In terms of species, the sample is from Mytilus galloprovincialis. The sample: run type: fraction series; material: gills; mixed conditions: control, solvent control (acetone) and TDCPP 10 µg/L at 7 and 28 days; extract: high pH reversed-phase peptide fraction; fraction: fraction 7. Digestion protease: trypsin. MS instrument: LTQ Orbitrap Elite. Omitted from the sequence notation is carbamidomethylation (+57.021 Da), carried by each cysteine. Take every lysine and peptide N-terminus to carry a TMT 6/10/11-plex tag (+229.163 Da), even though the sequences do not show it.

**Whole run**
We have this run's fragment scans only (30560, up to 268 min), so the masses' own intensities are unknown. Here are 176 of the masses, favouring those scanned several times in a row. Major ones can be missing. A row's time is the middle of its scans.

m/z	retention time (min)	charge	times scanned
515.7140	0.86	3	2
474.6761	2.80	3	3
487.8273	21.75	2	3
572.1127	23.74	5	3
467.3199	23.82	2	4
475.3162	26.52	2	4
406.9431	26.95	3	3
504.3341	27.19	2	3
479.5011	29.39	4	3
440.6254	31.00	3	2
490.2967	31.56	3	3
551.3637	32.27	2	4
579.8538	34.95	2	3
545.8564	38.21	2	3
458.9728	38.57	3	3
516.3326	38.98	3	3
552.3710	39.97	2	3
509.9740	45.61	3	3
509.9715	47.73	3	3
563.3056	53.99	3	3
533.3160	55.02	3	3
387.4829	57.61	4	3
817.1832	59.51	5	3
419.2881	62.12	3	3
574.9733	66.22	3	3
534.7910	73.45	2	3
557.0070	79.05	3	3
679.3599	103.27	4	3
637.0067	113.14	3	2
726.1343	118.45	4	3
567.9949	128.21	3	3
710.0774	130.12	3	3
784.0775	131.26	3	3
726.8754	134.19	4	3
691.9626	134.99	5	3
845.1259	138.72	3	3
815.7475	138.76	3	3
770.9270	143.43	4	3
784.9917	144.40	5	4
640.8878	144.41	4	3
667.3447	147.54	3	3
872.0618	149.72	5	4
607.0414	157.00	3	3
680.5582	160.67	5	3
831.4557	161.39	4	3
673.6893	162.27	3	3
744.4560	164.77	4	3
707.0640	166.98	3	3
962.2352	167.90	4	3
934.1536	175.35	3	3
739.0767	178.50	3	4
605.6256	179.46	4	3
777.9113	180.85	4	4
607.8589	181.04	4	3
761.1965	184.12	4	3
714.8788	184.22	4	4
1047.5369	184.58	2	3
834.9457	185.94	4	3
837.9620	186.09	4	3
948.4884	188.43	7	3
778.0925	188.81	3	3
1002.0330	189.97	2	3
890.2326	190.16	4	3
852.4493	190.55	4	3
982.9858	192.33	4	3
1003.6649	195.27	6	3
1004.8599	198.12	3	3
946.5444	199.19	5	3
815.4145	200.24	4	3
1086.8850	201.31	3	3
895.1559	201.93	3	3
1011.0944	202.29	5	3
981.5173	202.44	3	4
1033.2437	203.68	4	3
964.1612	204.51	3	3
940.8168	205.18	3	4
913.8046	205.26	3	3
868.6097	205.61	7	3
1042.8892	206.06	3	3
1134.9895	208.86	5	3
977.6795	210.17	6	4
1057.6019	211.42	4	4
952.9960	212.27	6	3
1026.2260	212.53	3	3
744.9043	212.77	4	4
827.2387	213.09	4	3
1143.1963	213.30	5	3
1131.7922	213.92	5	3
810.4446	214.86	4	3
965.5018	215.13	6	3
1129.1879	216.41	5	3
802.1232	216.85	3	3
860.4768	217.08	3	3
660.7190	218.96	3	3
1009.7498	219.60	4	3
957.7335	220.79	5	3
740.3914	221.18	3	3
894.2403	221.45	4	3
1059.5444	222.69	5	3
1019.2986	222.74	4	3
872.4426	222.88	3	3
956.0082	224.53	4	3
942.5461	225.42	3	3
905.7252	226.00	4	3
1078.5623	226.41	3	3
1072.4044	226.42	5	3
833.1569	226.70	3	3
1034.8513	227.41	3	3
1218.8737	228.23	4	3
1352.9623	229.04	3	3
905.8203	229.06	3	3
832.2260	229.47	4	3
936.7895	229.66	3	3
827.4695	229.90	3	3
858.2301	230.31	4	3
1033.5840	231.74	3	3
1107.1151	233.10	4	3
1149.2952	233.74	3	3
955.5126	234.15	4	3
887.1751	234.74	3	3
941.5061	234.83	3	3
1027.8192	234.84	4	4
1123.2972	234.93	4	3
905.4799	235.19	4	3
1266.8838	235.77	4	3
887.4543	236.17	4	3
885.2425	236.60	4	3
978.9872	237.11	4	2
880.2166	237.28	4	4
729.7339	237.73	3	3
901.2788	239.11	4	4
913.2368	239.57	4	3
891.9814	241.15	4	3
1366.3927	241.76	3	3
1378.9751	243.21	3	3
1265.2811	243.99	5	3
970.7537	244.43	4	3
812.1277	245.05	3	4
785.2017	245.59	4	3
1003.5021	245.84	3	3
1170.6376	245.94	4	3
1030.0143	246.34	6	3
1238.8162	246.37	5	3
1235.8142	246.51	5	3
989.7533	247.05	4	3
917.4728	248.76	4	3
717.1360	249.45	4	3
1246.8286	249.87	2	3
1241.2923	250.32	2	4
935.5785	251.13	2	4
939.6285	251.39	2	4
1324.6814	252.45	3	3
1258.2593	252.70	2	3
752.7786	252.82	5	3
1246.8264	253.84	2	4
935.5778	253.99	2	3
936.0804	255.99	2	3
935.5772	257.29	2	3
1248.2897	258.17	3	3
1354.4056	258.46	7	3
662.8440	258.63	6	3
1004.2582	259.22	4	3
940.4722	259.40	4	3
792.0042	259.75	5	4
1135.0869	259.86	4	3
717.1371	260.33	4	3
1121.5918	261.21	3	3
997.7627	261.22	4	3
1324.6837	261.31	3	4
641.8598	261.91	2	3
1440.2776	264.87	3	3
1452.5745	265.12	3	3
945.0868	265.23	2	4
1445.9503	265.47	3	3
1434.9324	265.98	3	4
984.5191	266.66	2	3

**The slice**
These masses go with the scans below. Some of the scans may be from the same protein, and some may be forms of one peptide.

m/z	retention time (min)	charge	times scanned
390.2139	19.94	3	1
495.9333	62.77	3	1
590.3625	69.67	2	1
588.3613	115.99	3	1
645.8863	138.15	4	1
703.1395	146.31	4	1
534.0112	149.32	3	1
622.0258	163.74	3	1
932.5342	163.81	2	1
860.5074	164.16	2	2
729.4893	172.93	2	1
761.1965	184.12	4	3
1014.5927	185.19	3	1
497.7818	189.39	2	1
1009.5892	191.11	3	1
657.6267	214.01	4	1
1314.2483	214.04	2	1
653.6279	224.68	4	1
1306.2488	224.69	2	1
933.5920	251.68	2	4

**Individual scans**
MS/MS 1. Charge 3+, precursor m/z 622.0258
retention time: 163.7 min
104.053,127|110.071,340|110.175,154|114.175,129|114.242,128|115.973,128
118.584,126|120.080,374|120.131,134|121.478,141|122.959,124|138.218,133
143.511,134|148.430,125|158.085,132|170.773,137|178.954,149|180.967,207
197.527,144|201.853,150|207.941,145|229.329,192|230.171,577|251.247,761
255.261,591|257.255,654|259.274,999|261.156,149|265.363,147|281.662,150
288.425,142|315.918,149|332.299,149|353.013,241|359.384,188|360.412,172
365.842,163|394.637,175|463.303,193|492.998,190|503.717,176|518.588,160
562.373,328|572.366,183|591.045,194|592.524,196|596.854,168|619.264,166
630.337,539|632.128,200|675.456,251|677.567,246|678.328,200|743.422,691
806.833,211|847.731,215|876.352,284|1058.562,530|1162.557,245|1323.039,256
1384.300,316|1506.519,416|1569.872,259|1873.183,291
Annotation: 463.303 -> y2 +SK | 562.373 -> y3 +V | 675.456 -> y4 +I | 630.337 -> b5 | 743.422 -> b6 +L | 1058.562 -> b9 +LSD | 104.053 -> imm(M) | 230.171 -> whole tag
Top hit: SGGAQLLSDMIVSK - probable
Protein: Uncharacterized protein (MGAL_10B077567, A0A8B6HIV7)

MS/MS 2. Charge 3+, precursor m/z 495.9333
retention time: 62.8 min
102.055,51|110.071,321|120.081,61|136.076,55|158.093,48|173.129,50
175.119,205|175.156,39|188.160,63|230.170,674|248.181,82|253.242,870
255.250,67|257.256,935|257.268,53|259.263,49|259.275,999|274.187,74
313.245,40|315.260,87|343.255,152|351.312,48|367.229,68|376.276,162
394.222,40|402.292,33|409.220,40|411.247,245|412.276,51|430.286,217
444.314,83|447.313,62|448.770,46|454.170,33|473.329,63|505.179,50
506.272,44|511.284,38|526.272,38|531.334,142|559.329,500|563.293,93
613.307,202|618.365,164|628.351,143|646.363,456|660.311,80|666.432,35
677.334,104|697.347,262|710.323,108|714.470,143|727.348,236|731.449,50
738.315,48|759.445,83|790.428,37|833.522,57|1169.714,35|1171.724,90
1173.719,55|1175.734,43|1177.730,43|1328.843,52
Annotation: 175.119 -> y1 +R | 274.187 -> y2 +V | 411.247 -> y3 +H | 526.272 -> y4 +D | 613.307 -> y5 +S | 727.348 -> y6 +N | 343.255 -> b1 +I | 430.286 -> b2 +S | 559.329 -> b3 +E | 646.363 -> b4 +S | 759.445 -> b5 +L | 158.093 -> y1-NH3 | 394.222 -> y3-NH3 | 710.323 -> y6-NH3 | 412.276 -> b2-H2O | 628.351 -> b4-H2O | 315.260 -> a1 | 402.292 -> a2 | 531.334 -> a3 | 618.365 -> a4 | 731.449 -> a5 | 454.170 -> int NSDH | 102.055 -> imm(E) | 110.071 -> imm(H) | 230.170 -> whole tag
Top hit: ISESLNSDHVR - secure
Protein: Coiled-coil domain-containing protein 189 (MGAL_10B004396, A0A8B6HFV4)

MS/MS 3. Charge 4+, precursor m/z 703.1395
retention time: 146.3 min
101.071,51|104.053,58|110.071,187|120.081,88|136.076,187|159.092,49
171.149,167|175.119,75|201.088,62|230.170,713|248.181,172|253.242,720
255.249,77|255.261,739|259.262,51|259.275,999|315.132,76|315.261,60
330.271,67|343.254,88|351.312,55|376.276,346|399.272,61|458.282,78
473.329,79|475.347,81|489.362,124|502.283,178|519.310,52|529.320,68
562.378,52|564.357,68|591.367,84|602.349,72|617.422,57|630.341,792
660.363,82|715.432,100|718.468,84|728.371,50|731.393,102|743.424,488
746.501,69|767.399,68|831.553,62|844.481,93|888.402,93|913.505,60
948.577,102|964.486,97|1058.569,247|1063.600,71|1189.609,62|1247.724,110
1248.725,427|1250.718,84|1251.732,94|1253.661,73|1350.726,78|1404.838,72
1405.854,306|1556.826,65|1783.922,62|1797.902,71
Compared with scan 1, this peptide measures about 945.47 Da heavier. Recurring here: scan 1's b5, b6 and b9.
Annotation: 376.276 -> y1 +K | 591.367 -> y3 +SQ | 964.486 -> y8 | 502.283 -> b4 | 630.341 -> b5 +Q | 743.424 -> b6 +L | 1058.569 -> b9 +LSD | 1189.609 -> b10 +M | 602.349 -> a5 | 715.432 -> a6 | 101.071 -> imm(Q) | 104.053 -> imm(M) | 230.170 -> whole tag
Top hit: SGGAQLLSDMIVSKGGSGDSQK - probable
Protein: Uncharacterized protein (MGAL_10B077567, A0A8B6HIV7)

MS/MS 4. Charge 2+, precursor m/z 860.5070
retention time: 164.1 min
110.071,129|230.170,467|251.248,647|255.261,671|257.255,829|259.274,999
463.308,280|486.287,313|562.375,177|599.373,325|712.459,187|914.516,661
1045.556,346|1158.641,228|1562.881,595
Against scan 1, the neutral mass is about 144.06 Da lighter. Shared peaks include that scan's y2 and y3. Moved by the same mass: that scan's b5 to 486.287 (b3 here), b6 to 599.373 (b4 here), b9 to 914.516 (b7 here).
Annotation: 463.308 -> y2 +SK | 562.375 -> y3 +V | 486.287 -> b3 +GAQ | 599.373 -> b4 +L | 712.459 -> b5 +L | 914.516 -> b7 +SD | 1045.556 -> b8 +M | 1158.641 -> b9 +I | 230.170 -> whole tag
Top hit: GAQLLSDMIVSK - secure
Protein: Uncharacterized protein (MGAL_10B077567, A0A8B6HIV7)

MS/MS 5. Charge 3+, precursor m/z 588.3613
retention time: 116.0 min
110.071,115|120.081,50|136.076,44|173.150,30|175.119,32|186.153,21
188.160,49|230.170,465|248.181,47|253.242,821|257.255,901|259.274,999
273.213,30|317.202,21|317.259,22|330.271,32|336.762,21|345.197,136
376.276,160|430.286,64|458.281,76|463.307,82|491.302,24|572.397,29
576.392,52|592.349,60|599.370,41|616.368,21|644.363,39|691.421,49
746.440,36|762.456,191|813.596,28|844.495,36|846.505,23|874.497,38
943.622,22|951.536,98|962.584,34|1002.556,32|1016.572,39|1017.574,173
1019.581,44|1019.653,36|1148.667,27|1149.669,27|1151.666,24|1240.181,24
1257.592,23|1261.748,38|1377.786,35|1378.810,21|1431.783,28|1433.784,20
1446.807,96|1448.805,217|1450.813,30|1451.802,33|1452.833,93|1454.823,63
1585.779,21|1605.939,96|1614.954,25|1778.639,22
Annotation: 376.276 -> y1 +K | 463.307 -> y2 +S | 576.392 -> y3 +I | 762.456 -> y5 +GE | 345.197 -> b1 +D | 458.281 -> b2 +I | 644.363 -> b3 +W | 317.202 -> a1 | 430.286 -> a2 | 616.368 -> a3 | 230.170 -> whole tag
Top hit: DIWKGEISK - probable
Protein: Uncharacterized protein (MGAL_10B077567, A0A8B6HIV7)

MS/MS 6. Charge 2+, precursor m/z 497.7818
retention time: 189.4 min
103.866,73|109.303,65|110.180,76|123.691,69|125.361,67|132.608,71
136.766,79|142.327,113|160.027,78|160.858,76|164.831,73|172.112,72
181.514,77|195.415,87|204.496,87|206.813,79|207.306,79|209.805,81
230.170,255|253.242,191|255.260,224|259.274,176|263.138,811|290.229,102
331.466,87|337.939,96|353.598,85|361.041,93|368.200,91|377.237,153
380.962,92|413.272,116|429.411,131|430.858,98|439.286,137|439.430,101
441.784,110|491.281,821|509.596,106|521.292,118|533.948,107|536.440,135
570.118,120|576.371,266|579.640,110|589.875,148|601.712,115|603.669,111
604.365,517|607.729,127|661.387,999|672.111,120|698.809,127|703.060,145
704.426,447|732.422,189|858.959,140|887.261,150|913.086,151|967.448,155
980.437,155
Annotation: 263.138 -> y2 +PF | 377.237 -> b1 +F | 491.281 -> b2 +N | 604.365 -> b3 +I | 661.387 -> b4 +G | 732.422 -> b5 +A | 576.371 -> a3 | 704.426 -> a5 | 230.170 -> whole tag
Top hit: FNIGAPF - probable
Protein: DUF19 domain-containing protein (MGAL_10B081069, A0A8B6EV33)

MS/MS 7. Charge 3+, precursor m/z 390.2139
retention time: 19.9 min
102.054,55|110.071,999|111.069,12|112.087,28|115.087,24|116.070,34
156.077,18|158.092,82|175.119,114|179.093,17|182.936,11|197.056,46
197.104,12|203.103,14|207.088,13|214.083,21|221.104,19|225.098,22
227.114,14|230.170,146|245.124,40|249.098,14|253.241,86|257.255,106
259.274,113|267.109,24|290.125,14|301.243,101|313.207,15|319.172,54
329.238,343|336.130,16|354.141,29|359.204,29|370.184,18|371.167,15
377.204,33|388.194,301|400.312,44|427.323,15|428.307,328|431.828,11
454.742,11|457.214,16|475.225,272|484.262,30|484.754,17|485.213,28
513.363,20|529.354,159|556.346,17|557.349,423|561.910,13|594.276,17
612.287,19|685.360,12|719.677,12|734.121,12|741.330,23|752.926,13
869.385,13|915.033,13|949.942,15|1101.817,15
Annotation: 175.119 -> y1 +R | 319.172 -> y3 +GS | 388.194 -> y4 +S[Dehydrated] | 475.225 -> y5 +S | 612.287 -> y6 +H | 741.330 -> y7 +E | 371.167 -> y7++ | 329.238 -> b1 +V | 428.307 -> b2 +V | 557.349 -> b3 +E | 158.092 -> y1-NH3 | 245.124 -> y2-NH3 | 370.184 -> y4-H2O | 457.214 -> y5-H2O | 594.276 -> y6-H2O | 301.243 -> a1 | 400.312 -> a2 | 529.354 -> a3 | 197.104 -> int HS-CO | 207.088 -> int HS-H2O | 214.083 -> int SS[Dehydrated]G | 225.098 -> int HS | 249.098 -> int EH-H2O | 267.109 -> int EH | 336.130 -> int EHS-H2O | 354.141 -> int EHS | 102.054 -> imm(E) | 110.071 -> imm(H) | 112.087 -> imm(R-NH3) | 230.170 -> whole tag
Top hit: VVEHSS[Dehydrated]GSR - probable
Protein: Uncharacterized protein (MGAL_10B077567, A0A8B6HIV7)

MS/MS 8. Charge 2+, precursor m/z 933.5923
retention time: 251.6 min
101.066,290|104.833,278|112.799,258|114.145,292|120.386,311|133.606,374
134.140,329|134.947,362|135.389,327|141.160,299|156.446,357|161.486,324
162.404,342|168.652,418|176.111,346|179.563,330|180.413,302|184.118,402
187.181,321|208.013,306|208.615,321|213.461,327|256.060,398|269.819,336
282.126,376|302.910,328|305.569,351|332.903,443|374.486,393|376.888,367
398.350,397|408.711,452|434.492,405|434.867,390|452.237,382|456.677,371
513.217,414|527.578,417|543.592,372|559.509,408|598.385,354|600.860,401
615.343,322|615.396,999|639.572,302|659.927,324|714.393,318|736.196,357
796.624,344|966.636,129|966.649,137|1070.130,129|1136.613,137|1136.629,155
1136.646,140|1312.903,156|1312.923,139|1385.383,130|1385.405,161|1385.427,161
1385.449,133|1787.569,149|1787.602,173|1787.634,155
Annotation: none made
Top hit: not identified

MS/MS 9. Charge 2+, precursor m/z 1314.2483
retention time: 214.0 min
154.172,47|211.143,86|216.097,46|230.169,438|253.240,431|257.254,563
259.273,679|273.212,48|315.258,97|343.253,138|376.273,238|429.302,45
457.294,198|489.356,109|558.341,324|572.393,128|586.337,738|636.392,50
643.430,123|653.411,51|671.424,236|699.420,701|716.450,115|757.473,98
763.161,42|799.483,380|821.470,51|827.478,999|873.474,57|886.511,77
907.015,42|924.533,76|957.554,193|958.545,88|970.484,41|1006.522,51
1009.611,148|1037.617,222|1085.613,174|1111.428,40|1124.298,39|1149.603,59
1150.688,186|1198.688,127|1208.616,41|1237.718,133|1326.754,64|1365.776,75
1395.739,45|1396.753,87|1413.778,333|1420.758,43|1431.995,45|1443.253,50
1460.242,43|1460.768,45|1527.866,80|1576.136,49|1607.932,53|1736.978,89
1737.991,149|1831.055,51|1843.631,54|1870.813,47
Annotation: 376.273 -> y1 +K | 489.356 -> y2 +L | 636.392 -> y3 +M[Oxidation] | 821.470 -> y5 +NA | 1149.603 -> y8 +QAE | 343.253 -> b1 +L | 457.294 -> b2 +N | 586.337 -> b3 +E | 699.420 -> b4 +L | 827.478 -> b5 +Q | 924.533 -> b6 +P | 1037.617 -> b7 +L | 1150.688 -> b8 +I | 1237.718 -> b9 +S | 1365.776 -> b10 +Q | 572.393 -> y3-CH4SO | 643.430 -> y4-CH4SO | 757.473 -> y5-CH4SO | 886.511 -> y6-CH4SO | 957.554 -> y7-CH4SO | 1085.613 -> y8-CH4SO | 1198.688 -> y9-CH4SO | 1326.754 -> y10-CH4SO | 1413.778 -> y11-CH4SO | 315.258 -> a1 | 429.302 -> a2 | 558.341 -> a3 | 671.424 -> a4 | 799.483 -> a5 | 211.143 -> int PL | 216.097 -> int SQ | 230.169 -> whole tag
Top hit: LNELQPLISQLQAENAM[Oxidation]LK - secure
Protein: Uncharacterized protein (MGAL_10B077567, A0A8B6HIV7)

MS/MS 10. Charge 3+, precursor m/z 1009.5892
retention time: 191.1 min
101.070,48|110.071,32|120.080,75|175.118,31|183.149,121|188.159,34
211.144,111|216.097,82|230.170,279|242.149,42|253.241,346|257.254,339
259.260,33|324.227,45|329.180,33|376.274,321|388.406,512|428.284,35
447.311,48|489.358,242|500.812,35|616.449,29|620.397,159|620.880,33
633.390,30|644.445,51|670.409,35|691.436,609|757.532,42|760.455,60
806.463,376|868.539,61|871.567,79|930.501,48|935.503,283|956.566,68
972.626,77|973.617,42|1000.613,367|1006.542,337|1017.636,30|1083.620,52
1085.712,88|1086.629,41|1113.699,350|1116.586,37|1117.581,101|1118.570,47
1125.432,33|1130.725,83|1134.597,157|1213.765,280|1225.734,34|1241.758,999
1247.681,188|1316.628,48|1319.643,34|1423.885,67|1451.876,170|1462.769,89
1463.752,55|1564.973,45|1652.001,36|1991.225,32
Annotation: 376.274 -> y1 +K | 489.358 -> y2 +L | 620.397 -> y3 +M | 691.436 -> y4 +A | 806.463 -> y5 +N[Deamidated] | 935.503 -> y6 +E | 1006.542 -> y7 +A | 1134.597 -> y8 +Q | 1247.681 -> y9 +L | 1462.769 -> y11 +SQ | 644.445 -> b2 +GK | 757.532 -> b3 +L | 871.567 -> b4 +N | 1000.613 -> b5 +E | 500.812 -> b5++ | 1113.699 -> b6 +L | 1241.758 -> b7 +Q | 1564.973 -> b10 +PLI | 1652.001 -> b11 +S | 1116.586 -> y8-H2O | 1117.581 -> y8-NH3 | 616.449 -> a2 | 972.626 -> a5 | 1213.765 -> a7 | 183.149 -> int PL-CO | 211.144 -> int PL | 216.097 -> int SQ | 242.149 -> int LQ | 324.227 -> int PLI | 329.180 -> int ISQ | 101.070 -> imm(Q) | 230.170 -> whole tag
Top hit: GKLNELQPLISQLQAEN[Deamidated]AMLK - secure
Protein: Uncharacterized protein (MGAL_10B077567, A0A8B6HIV7)

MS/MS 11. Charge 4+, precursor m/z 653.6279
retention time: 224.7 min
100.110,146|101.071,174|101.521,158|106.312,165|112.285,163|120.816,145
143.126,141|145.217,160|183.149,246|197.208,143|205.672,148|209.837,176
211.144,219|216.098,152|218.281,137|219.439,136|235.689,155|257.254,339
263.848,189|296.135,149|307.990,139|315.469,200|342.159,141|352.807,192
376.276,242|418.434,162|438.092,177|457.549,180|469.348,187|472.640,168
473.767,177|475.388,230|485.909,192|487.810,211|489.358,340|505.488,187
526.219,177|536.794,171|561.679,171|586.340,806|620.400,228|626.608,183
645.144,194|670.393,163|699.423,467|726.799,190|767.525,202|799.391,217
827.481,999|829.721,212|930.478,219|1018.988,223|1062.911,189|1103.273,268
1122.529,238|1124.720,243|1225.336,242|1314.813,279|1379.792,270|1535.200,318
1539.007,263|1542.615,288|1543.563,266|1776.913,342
Compared with scan 9, this peptide measures about 16.00 Da lighter. Shared peaks include that scan's b3, b4, b5, y1 and y2. Shifted by that mass: that scan's y3 to 620.400.
Annotation: 376.276 -> y1 +K | 489.358 -> y2 +L | 620.400 -> y3 +M | 586.340 -> b3 +LNE | 699.423 -> b4 +L | 827.481 -> b5 +Q | 101.071 -> imm(Q)
Top hit: LNELQPLISQLQAENAMLK - probable
Protein: Uncharacterized protein (MGAL_10B077567, A0A8B6HIV7)

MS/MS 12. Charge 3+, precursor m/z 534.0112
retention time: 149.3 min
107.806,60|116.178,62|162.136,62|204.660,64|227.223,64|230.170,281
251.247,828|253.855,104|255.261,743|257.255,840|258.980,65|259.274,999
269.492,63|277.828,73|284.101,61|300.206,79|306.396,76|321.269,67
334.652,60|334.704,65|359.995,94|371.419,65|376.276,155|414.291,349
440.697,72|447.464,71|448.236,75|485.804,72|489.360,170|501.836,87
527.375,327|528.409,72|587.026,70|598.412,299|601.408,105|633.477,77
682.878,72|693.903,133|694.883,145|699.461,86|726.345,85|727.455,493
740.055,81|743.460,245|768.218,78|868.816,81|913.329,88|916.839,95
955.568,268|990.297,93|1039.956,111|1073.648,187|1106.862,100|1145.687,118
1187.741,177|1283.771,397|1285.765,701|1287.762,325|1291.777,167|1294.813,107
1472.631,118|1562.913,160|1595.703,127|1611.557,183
Annotation: 376.276 -> y1 +K | 489.360 -> y2 +L | 1073.648 -> y7 | 414.291 -> b2 +AL | 527.375 -> b3 +L | 598.412 -> b4 +A | 727.455 -> b5 +E | 955.568 -> b7 +ID | 743.460 -> y4-NH3 | 699.461 -> a5 | 230.170 -> whole tag
Top hit: ALLAEIDRLK - secure
Protein: Uncharacterized protein (MGAL_10B077567, A0A8B6HIV7)

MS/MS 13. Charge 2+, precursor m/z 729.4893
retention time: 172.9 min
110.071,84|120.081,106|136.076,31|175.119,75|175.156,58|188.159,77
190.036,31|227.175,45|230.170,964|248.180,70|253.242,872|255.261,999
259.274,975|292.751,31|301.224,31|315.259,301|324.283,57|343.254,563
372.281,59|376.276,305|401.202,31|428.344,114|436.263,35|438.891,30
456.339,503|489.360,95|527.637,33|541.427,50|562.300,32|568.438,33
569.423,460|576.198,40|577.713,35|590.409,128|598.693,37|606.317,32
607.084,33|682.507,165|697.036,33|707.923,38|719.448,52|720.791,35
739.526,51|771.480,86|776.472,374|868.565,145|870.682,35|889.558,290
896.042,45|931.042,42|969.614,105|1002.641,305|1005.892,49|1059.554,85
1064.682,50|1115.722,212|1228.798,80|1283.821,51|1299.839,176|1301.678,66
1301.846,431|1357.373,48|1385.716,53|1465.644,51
Annotation: 376.276 -> y1 +K | 489.360 -> y2 +I | 590.409 -> y3 +T | 719.448 -> y4 +Q[Deamidated] | 776.472 -> y5 +G | 889.558 -> y6 +L | 1002.641 -> y7 +L | 1115.722 -> y8 +I | 343.254 -> b1 +L | 456.339 -> b2 +I | 569.423 -> b3 +L | 682.507 -> b4 +L | 739.526 -> b5 +G | 868.565 -> b6 +Q[Deamidated] | 969.614 -> b7 +T | 315.259 -> a1 | 428.344 -> a2 | 541.427 -> a3 | 227.175 -> int IL | 401.202 -> int LGQ[Deamidated]T | 230.170 -> whole tag
Top hit: LILLGQ[Deamidated]TIK - secure
Protein: prostaglandin-endoperoxide synthase (MGAL_10B018792, A0A8B6H9Q0)

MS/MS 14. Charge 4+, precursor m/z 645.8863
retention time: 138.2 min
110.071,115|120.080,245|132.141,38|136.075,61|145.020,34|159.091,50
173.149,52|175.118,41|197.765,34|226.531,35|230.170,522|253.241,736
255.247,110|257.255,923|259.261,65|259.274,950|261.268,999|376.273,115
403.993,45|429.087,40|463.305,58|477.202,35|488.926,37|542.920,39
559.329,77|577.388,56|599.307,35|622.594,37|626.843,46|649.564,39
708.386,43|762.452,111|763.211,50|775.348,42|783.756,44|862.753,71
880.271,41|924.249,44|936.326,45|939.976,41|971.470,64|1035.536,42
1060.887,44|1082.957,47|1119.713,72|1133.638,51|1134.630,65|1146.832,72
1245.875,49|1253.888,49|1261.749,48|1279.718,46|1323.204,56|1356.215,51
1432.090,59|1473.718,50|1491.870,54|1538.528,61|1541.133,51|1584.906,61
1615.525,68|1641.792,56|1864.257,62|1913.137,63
Compared with scan 5, the neutral mass is about 817.45 Da heavier. Shared peaks include that scan's y1, y2 and y5.
Annotation: 376.273 -> y1 +K | 463.305 -> y2 +S | 762.452 -> y5 +GEI | 1119.713 -> y6 +K | 559.329 -> b3 +SIE | 159.091 -> imm(W) | 230.170 -> whole tag
Top hit: SIEMKDIWKGEISK - probable
Protein: Uncharacterized protein (MGAL_10B077567, A0A8B6HIV7)

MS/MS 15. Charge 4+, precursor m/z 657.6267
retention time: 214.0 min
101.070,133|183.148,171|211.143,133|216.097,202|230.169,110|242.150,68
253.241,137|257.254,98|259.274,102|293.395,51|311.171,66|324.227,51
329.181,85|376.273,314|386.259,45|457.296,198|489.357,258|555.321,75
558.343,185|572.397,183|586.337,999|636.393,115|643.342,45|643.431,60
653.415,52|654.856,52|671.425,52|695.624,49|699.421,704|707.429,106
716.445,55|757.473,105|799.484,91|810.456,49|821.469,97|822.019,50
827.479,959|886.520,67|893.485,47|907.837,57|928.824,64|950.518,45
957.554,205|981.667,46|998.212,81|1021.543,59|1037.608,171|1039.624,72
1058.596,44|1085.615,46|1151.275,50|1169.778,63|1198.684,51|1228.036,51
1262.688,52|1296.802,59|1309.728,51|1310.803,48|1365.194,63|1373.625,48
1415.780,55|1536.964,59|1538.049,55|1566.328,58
The same neutral mass as scan 9, in a different charge state and at about the same time. Recurring here: that scan's b3, b4, b5, b7, y1, y2, y3 and y5.
Annotation: 376.273 -> y1 +K | 489.357 -> y2 +L | 636.393 -> y3 +M[Oxidation] | 707.429 -> y4 +A | 821.469 -> y5 +N | 950.518 -> y6 +E | 1021.543 -> y7 +A | 1262.688 -> y9 +LQ | 457.296 -> b2 +LN | 586.337 -> b3 +E | 699.421 -> b4 +L | 827.479 -> b5 +Q | 1037.608 -> b7 +PL | 572.397 -> y3-CH4SO | 643.431 -> y4-CH4SO | 757.473 -> y5-CH4SO | 886.520 -> y6-CH4SO | 957.554 -> y7-CH4SO | 1085.615 -> y8-CH4SO | 810.456 -> b5-NH3 | 558.343 -> a3 | 671.425 -> a4 | 799.484 -> a5 | 183.148 -> int PL-CO | 211.143 -> int PL | 216.097 -> int SQ | 242.150 -> int LQ | 311.171 -> int ISQ-H2O | 324.227 -> int PLI | 329.181 -> int ISQ | 101.070 -> imm(Q) | 230.169 -> whole tag
Top hit: LNELQPLISQLQAENAM[Oxidation]LK - secure
Protein: Uncharacterized protein (MGAL_10B077567, A0A8B6HIV7)

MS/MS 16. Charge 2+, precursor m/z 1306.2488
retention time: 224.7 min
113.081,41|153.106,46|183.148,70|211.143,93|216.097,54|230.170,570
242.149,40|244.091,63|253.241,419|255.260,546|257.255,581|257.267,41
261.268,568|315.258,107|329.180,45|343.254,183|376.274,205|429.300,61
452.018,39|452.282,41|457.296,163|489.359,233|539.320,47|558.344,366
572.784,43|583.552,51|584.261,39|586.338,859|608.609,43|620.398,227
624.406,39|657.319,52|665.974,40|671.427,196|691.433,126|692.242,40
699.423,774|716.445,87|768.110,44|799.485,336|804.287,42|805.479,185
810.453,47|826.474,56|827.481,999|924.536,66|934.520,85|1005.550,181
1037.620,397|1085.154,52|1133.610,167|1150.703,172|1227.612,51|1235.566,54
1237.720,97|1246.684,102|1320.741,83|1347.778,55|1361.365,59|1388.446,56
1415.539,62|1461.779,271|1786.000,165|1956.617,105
Same neutral mass as scan 11, at another charge and at about the same time. Recurring here: scan 11's b3, b4, b5, y1, y2 and y3.
Annotation: 376.274 -> y1 +K | 489.359 -> y2 +L | 620.398 -> y3 +M | 691.433 -> y4 +A | 805.479 -> y5 +N | 934.520 -> y6 +E | 1005.550 -> y7 +A | 1133.610 -> y8 +Q | 1246.684 -> y9 +L | 1461.779 -> y11 +SQ | 343.254 -> b1 +L | 457.296 -> b2 +N | 586.338 -> b3 +E | 699.423 -> b4 +L | 827.481 -> b5 +Q | 924.536 -> b6 +P | 1037.620 -> b7 +L | 1150.703 -> b8 +I | 1237.720 -> b9 +S | 810.453 -> b5-NH3 | 1347.778 -> b10-H2O | 315.258 -> a1 | 429.300 -> a2 | 558.344 -> a3 | 671.427 -> a4 | 799.485 -> a5 | 183.148 -> int PL-CO | 211.143 -> int PL | 216.097 -> int SQ | 242.149 -> int LQ | 244.091 -> int NE | 329.180 -> int ISQ | 452.282 -> int LQPL | 539.320 -> int PLISQ | 230.170 -> whole tag
Top hit: LNELQPLISQLQAENAMLK - secure
Protein: Uncharacterized protein (MGAL_10B077567, A0A8B6HIV7)

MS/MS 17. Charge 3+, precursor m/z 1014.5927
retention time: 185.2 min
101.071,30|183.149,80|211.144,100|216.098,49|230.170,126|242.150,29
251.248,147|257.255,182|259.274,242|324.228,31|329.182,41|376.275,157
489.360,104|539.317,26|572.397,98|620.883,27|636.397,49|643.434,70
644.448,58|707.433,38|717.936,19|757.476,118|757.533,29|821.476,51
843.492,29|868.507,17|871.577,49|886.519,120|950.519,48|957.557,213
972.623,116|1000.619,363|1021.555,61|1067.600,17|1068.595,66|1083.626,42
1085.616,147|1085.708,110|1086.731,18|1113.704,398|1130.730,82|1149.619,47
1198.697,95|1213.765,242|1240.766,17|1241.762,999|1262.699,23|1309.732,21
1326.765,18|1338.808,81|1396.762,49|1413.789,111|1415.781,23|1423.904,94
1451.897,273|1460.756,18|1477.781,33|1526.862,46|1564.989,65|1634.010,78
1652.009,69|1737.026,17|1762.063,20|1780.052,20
Compared with scan 9, this peptide measures about 414.27 Da heavier. The peaks in common include that scan's y1, y2, y3, y5 and y8. Moved by the same mass: scan 9's b1 to 757.533 (b3 here), b2 to 871.577 (b4 here), b3 to 1000.619 (b5 here), b4 to 1113.704 (b6 here), b5 to 1241.762 (b7 here).
Annotation: 376.275 -> y1 +K | 489.360 -> y2 +L | 636.397 -> y3 +M[Oxidation] | 707.433 -> y4 +A | 821.476 -> y5 +N | 950.519 -> y6 +E | 1021.555 -> y7 +A | 1149.619 -> y8 +Q | 1262.699 -> y9 +L | 1477.781 -> y11 +SQ | 644.448 -> b2 +GK | 757.533 -> b3 +L | 871.577 -> b4 +N | 1000.619 -> b5 +E | 1113.704 -> b6 +L | 1241.762 -> b7 +Q | 1338.808 -> b8 +P | 1451.897 -> b9 +L | 1564.989 -> b10 +I | 1652.009 -> b11 +S | 572.397 -> y3-CH4SO | 643.434 -> y4-CH4SO | 757.476 -> y5-CH4SO | 886.519 -> y6-CH4SO | 957.557 -> y7-CH4SO | 1085.616 -> y8-CH4SO | 1198.697 -> y9-CH4SO | 1326.765 -> y10-CH4SO | 1413.789 -> y11-CH4SO | 1460.756 -> y11-NH3 | 717.936 -> b9-NH3++ | 1634.010 -> b11-H2O | 1762.063 -> b12-H2O | 972.623 -> a5 | 1085.708 -> a6 | 1213.765 -> a7 | 1423.904 -> a9 | 183.149 -> int PL-CO | 211.144 -> int PL | 216.098 -> int SQ | 242.150 -> int LQ | 324.228 -> int PLI | 329.182 -> int ISQ | 539.317 -> int PLISQ | 101.071 -> imm(Q) | 230.170 -> whole tag
Top hit: GKLNELQPLISQLQAENAM[Oxidation]LK - secure
Protein: Uncharacterized protein (MGAL_10B077567, A0A8B6HIV7)

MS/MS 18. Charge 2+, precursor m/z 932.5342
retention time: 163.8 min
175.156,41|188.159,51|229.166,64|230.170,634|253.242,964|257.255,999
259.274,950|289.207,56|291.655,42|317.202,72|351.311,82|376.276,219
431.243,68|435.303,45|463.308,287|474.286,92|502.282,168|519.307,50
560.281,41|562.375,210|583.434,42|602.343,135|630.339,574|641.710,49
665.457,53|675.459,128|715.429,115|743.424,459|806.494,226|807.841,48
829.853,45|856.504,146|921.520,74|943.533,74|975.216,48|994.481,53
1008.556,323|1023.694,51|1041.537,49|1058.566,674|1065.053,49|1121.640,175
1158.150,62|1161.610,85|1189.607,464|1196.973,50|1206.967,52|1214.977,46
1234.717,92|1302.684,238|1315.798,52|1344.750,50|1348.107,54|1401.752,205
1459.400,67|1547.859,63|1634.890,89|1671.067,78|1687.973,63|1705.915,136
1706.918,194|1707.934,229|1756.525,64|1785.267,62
The same neutral mass as scan 1, in a different charge state and at about the same time. Recurring here: that scan's b5, b6, b9, y2, y3 and y4.
Annotation: 376.276 -> y1 +K | 463.308 -> y2 +S | 562.375 -> y3 +V | 675.459 -> y4 +I | 806.494 -> y5 +M | 921.520 -> y6 +D | 1008.556 -> y7 +S | 1121.640 -> y8 +L | 1234.717 -> y9 +L | 1547.859 -> y13 | 317.202 -> b1 +S | 431.243 -> b3 +GG | 502.282 -> b4 +A | 630.339 -> b5 +Q | 743.424 -> b6 +L | 856.504 -> b7 +L | 943.533 -> b8 +S | 1058.566 -> b9 +D | 1189.607 -> b10 +M | 1302.684 -> b11 +I | 1401.752 -> b12 +V | 1041.537 -> b9-NH3 | 289.207 -> a1 | 474.286 -> a4 | 602.343 -> a5 | 715.429 -> a6 | 1161.610 -> a10 | 230.170 -> whole tag
Top hit: SGGAQLLSDMIVSK - secure
Protein: Uncharacterized protein (MGAL_10B077567, A0A8B6HIV7)

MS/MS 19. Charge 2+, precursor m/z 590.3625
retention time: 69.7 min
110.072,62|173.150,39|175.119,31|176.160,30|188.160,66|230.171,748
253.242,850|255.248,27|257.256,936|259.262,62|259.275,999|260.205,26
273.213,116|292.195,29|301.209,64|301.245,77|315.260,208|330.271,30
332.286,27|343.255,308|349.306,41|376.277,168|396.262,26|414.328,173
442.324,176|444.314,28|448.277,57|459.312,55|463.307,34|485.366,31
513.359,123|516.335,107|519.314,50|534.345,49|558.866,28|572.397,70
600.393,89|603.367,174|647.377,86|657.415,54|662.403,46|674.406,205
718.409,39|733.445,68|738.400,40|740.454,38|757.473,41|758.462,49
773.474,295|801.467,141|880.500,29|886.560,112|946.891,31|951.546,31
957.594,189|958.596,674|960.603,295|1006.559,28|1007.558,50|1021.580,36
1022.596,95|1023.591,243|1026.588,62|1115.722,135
Annotation: 376.277 -> y1 +K | 738.400 -> y5 | 343.255 -> b1 +L | 442.324 -> b2 +V | 513.359 -> b3 +A | 600.393 -> b4 +S | 657.415 -> b5 +G | 459.312 -> y2-CH4SO | 516.335 -> y3-CH4SO | 603.367 -> y4-CH4SO | 674.406 -> y5-CH4SO | 773.474 -> y6-CH4SO | 740.454 -> b6-CH4SO | 315.260 -> a1 | 414.328 -> a2 | 485.366 -> a3 | 572.397 -> a4 | 230.171 -> whole tag
Top hit: LVASGM[Oxidation]K - probable
Protein: Uncharacterized protein (MGAL_10B077567, A0A8B6HIV7)

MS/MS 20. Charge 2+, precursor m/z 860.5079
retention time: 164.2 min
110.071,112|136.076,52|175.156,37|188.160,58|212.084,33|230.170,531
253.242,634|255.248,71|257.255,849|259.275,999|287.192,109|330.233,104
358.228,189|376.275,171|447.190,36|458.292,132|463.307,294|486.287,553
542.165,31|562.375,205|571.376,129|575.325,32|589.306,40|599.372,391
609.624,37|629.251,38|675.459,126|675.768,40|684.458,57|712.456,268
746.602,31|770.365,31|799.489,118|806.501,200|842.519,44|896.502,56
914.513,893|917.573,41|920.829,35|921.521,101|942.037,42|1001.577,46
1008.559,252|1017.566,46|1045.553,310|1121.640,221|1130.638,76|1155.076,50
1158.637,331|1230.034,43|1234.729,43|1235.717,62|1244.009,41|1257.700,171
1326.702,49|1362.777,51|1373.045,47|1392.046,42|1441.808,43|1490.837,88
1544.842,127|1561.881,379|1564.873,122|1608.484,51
The same precursor as scan 4 and at about the same time. Recurring here: scan 4's b3, b4, b5, b7, b8, b9, y2 and y3.
Annotation: 376.275 -> y1 +K | 463.307 -> y2 +S | 562.375 -> y3 +V | 675.459 -> y4 +I | 806.501 -> y5 +M | 921.521 -> y6 +D | 1008.559 -> y7 +S | 1121.640 -> y8 +L | 1234.729 -> y9 +L | 1362.777 -> y10 +Q | 287.192 -> b1 +G | 358.228 -> b2 +A | 486.287 -> b3 +Q | 599.372 -> b4 +L | 712.456 -> b5 +L | 799.489 -> b6 +S | 914.513 -> b7 +D | 1045.553 -> b8 +M | 1158.637 -> b9 +I | 1257.700 -> b10 +V | 896.502 -> b7-H2O | 330.233 -> a2 | 458.292 -> a3 | 571.376 -> a4 | 684.458 -> a5 | 1130.638 -> a9 | 447.190 -> int LSDM | 230.170 -> whole tag
Top hit: GAQLLSDMIVSK - secure
Protein: Uncharacterized protein (MGAL_10B077567, A0A8B6HIV7)

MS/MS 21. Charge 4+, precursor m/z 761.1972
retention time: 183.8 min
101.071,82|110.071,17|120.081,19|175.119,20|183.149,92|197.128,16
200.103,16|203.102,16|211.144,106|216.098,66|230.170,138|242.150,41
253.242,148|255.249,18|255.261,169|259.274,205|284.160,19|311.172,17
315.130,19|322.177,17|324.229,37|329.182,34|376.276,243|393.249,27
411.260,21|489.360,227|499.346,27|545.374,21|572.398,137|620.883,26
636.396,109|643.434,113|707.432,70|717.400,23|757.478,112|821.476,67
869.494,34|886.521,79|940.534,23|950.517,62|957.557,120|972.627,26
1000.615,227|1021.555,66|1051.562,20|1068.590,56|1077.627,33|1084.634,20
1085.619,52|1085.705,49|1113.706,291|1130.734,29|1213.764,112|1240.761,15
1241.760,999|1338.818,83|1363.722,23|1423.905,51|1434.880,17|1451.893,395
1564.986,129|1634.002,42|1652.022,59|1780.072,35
The same neutral mass as scan 17, in a different charge state. Recurring here: that scan's b11, y1, y2, y3, y4, y5, y6 and y7.
Annotation: 376.276 -> y1 +K | 489.360 -> y2 +L | 636.396 -> y3 +M[Oxidation] | 707.432 -> y4 +A | 821.476 -> y5 +N | 950.517 -> y6 +E | 1021.555 -> y7 +A | 1000.615 -> b5 | 1113.706 -> b6 +L | 1241.760 -> b7 +Q | 1338.818 -> b8 +P | 1451.893 -> b9 +L | 1564.986 -> b10 +I | 1652.022 -> b11 +S | 1780.072 -> b12 +Q | 572.398 -> y3-CH4SO | 643.434 -> y4-CH4SO | 757.478 -> y5-CH4SO | 886.521 -> y6-CH4SO | 957.557 -> y7-CH4SO | 1085.619 -> y8-CH4SO | 1434.880 -> b9-NH3 | 1634.002 -> b11-H2O | 972.627 -> a5 | 1085.705 -> a6 | 1213.764 -> a7 | 1423.905 -> a9 | 183.149 -> int PL-CO | 200.103 -> int QA | 211.144 -> int PL | 216.098 -> int SQ | 242.150 -> int LQ | 311.172 -> int ISQ-H2O | 315.130 -> int AEN | 324.229 -> int PLI | 329.182 -> int ISQ | 411.260 -> int PLIS | 101.071 -> imm(Q) | 230.170 -> whole tag
Top hit: GKLNELQPLISQLQAENAM[Oxidation]LK - secure
Protein: Uncharacterized protein (MGAL_10B077567, A0A8B6HIV7)

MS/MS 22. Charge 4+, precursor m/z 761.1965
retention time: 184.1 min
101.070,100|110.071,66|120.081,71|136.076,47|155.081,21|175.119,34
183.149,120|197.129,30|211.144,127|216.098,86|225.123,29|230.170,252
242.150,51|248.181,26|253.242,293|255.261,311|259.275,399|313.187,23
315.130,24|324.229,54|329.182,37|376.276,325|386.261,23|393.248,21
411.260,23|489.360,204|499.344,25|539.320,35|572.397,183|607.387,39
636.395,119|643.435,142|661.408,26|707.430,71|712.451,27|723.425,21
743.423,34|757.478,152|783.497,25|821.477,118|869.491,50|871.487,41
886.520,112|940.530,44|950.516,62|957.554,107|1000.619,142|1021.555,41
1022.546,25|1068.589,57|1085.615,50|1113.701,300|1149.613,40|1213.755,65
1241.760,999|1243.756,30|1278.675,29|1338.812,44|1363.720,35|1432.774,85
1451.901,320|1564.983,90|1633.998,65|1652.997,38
The same neutral mass as scan 17, at another charge. Recurring here: that scan's y1, y2, y3, y4, y5, y6, y7 and y8.
Annotation: 376.276 -> y1 +K | 489.360 -> y2 +L | 636.395 -> y3 +M[Oxidation] | 707.430 -> y4 +A | 821.477 -> y5 +N | 950.516 -> y6 +E | 1021.555 -> y7 +A | 1149.613 -> y8 +Q | 1000.619 -> b5 | 1113.701 -> b6 +L | 1241.760 -> b7 +Q | 1338.812 -> b8 +P | 1451.901 -> b9 +L | 1564.983 -> b10 +I | 572.397 -> y3-CH4SO | 643.435 -> y4-CH4SO | 757.478 -> y5-CH4SO | 886.520 -> y6-CH4SO | 957.554 -> y7-CH4SO | 1085.615 -> y8-CH4SO | 1633.998 -> b11-H2O | 183.149 -> int PL-CO | 211.144 -> int PL | 216.098 -> int SQ | 242.150 -> int LQ | 313.187 -> int LQA | 315.130 -> int AEN | 324.229 -> int PLI | 329.182 -> int ISQ | 411.260 -> int PLIS | 539.320 -> int PLISQ | 101.070 -> imm(Q) | 230.170 -> whole tag
Top hit: GKLNELQPLISQLQAENAM[Oxidation]LK - secure
Protein: Uncharacterized protein (MGAL_10B077567, A0A8B6HIV7)

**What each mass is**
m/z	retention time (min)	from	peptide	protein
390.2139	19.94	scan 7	VVEHSS[Dehydrated]GSR	Uncharacterized protein (A0A8B6HIV7)
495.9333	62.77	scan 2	ISESLNSDHVR	Coiled-coil domain-containing protein 189 (A0A8B6HFV4)
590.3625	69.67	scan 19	LVASGM[Oxidation]K	Uncharacterized protein (A0A8B6HIV7)
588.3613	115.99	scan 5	DIWKGEISK	Uncharacterized protein (A0A8B6HIV7)
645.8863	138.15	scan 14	SIEMKDIWKGEISK	Uncharacterized protein (A0A8B6HIV7)
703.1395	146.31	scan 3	SGGAQLLSDMIVSKGGSGDSQK	Uncharacterized protein (A0A8B6HIV7)
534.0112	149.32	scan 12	ALLAEIDRLK	Uncharacterized protein (A0A8B6HIV7)
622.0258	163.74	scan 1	SGGAQLLSDMIVSK	Uncharacterized protein (A0A8B6HIV7)
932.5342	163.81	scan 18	SGGAQLLSDMIVSK	Uncharacterized protein (A0A8B6HIV7)
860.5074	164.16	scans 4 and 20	GAQLLSDMIVSK	Uncharacterized protein (A0A8B6HIV7)
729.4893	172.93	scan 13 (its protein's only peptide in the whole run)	LILLGQ[Deamidated]TIK	prostaglandin-endoperoxide synthase (A0A8B6H9Q0) (rests on one peptide)
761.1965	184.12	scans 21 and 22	GKLNELQPLISQLQAENAM[Oxidation]LK	Uncharacterized protein (A0A8B6HIV7)
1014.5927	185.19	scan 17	GKLNELQPLISQLQAENAM[Oxidation]LK	Uncharacterized protein (A0A8B6HIV7)
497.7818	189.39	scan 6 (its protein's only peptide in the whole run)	FNIGAPF	DUF19 domain-containing protein (A0A8B6EV33) (rests on one peptide)
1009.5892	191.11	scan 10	GKLNELQPLISQLQAEN[Deamidated]AMLK	Uncharacterized protein (A0A8B6HIV7)
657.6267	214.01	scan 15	LNELQPLISQLQAENAM[Oxidation]LK	Uncharacterized protein (A0A8B6HIV7)
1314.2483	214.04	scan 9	LNELQPLISQLQAENAM[Oxidation]LK	Uncharacterized protein (A0A8B6HIV7)
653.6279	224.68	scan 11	LNELQPLISQLQAENAMLK	Uncharacterized protein (A0A8B6HIV7)
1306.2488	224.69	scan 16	LNELQPLISQLQAENAMLK	Uncharacterized protein (A0A8B6HIV7)
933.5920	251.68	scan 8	not assigned	-

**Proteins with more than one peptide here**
- Scans 1, 3, 4, 5, 7, 9, 10, 11, 12, 14, 15, 16, 17, 18, 19, 20, 21 and 22: 10 peptides of Uncharacterized protein (MGAL_10B077567, A0A8B6HIV7). These scans cover residues 108-117, 277-290, 344-364, 437-467 and 544-550 of its 590 residues.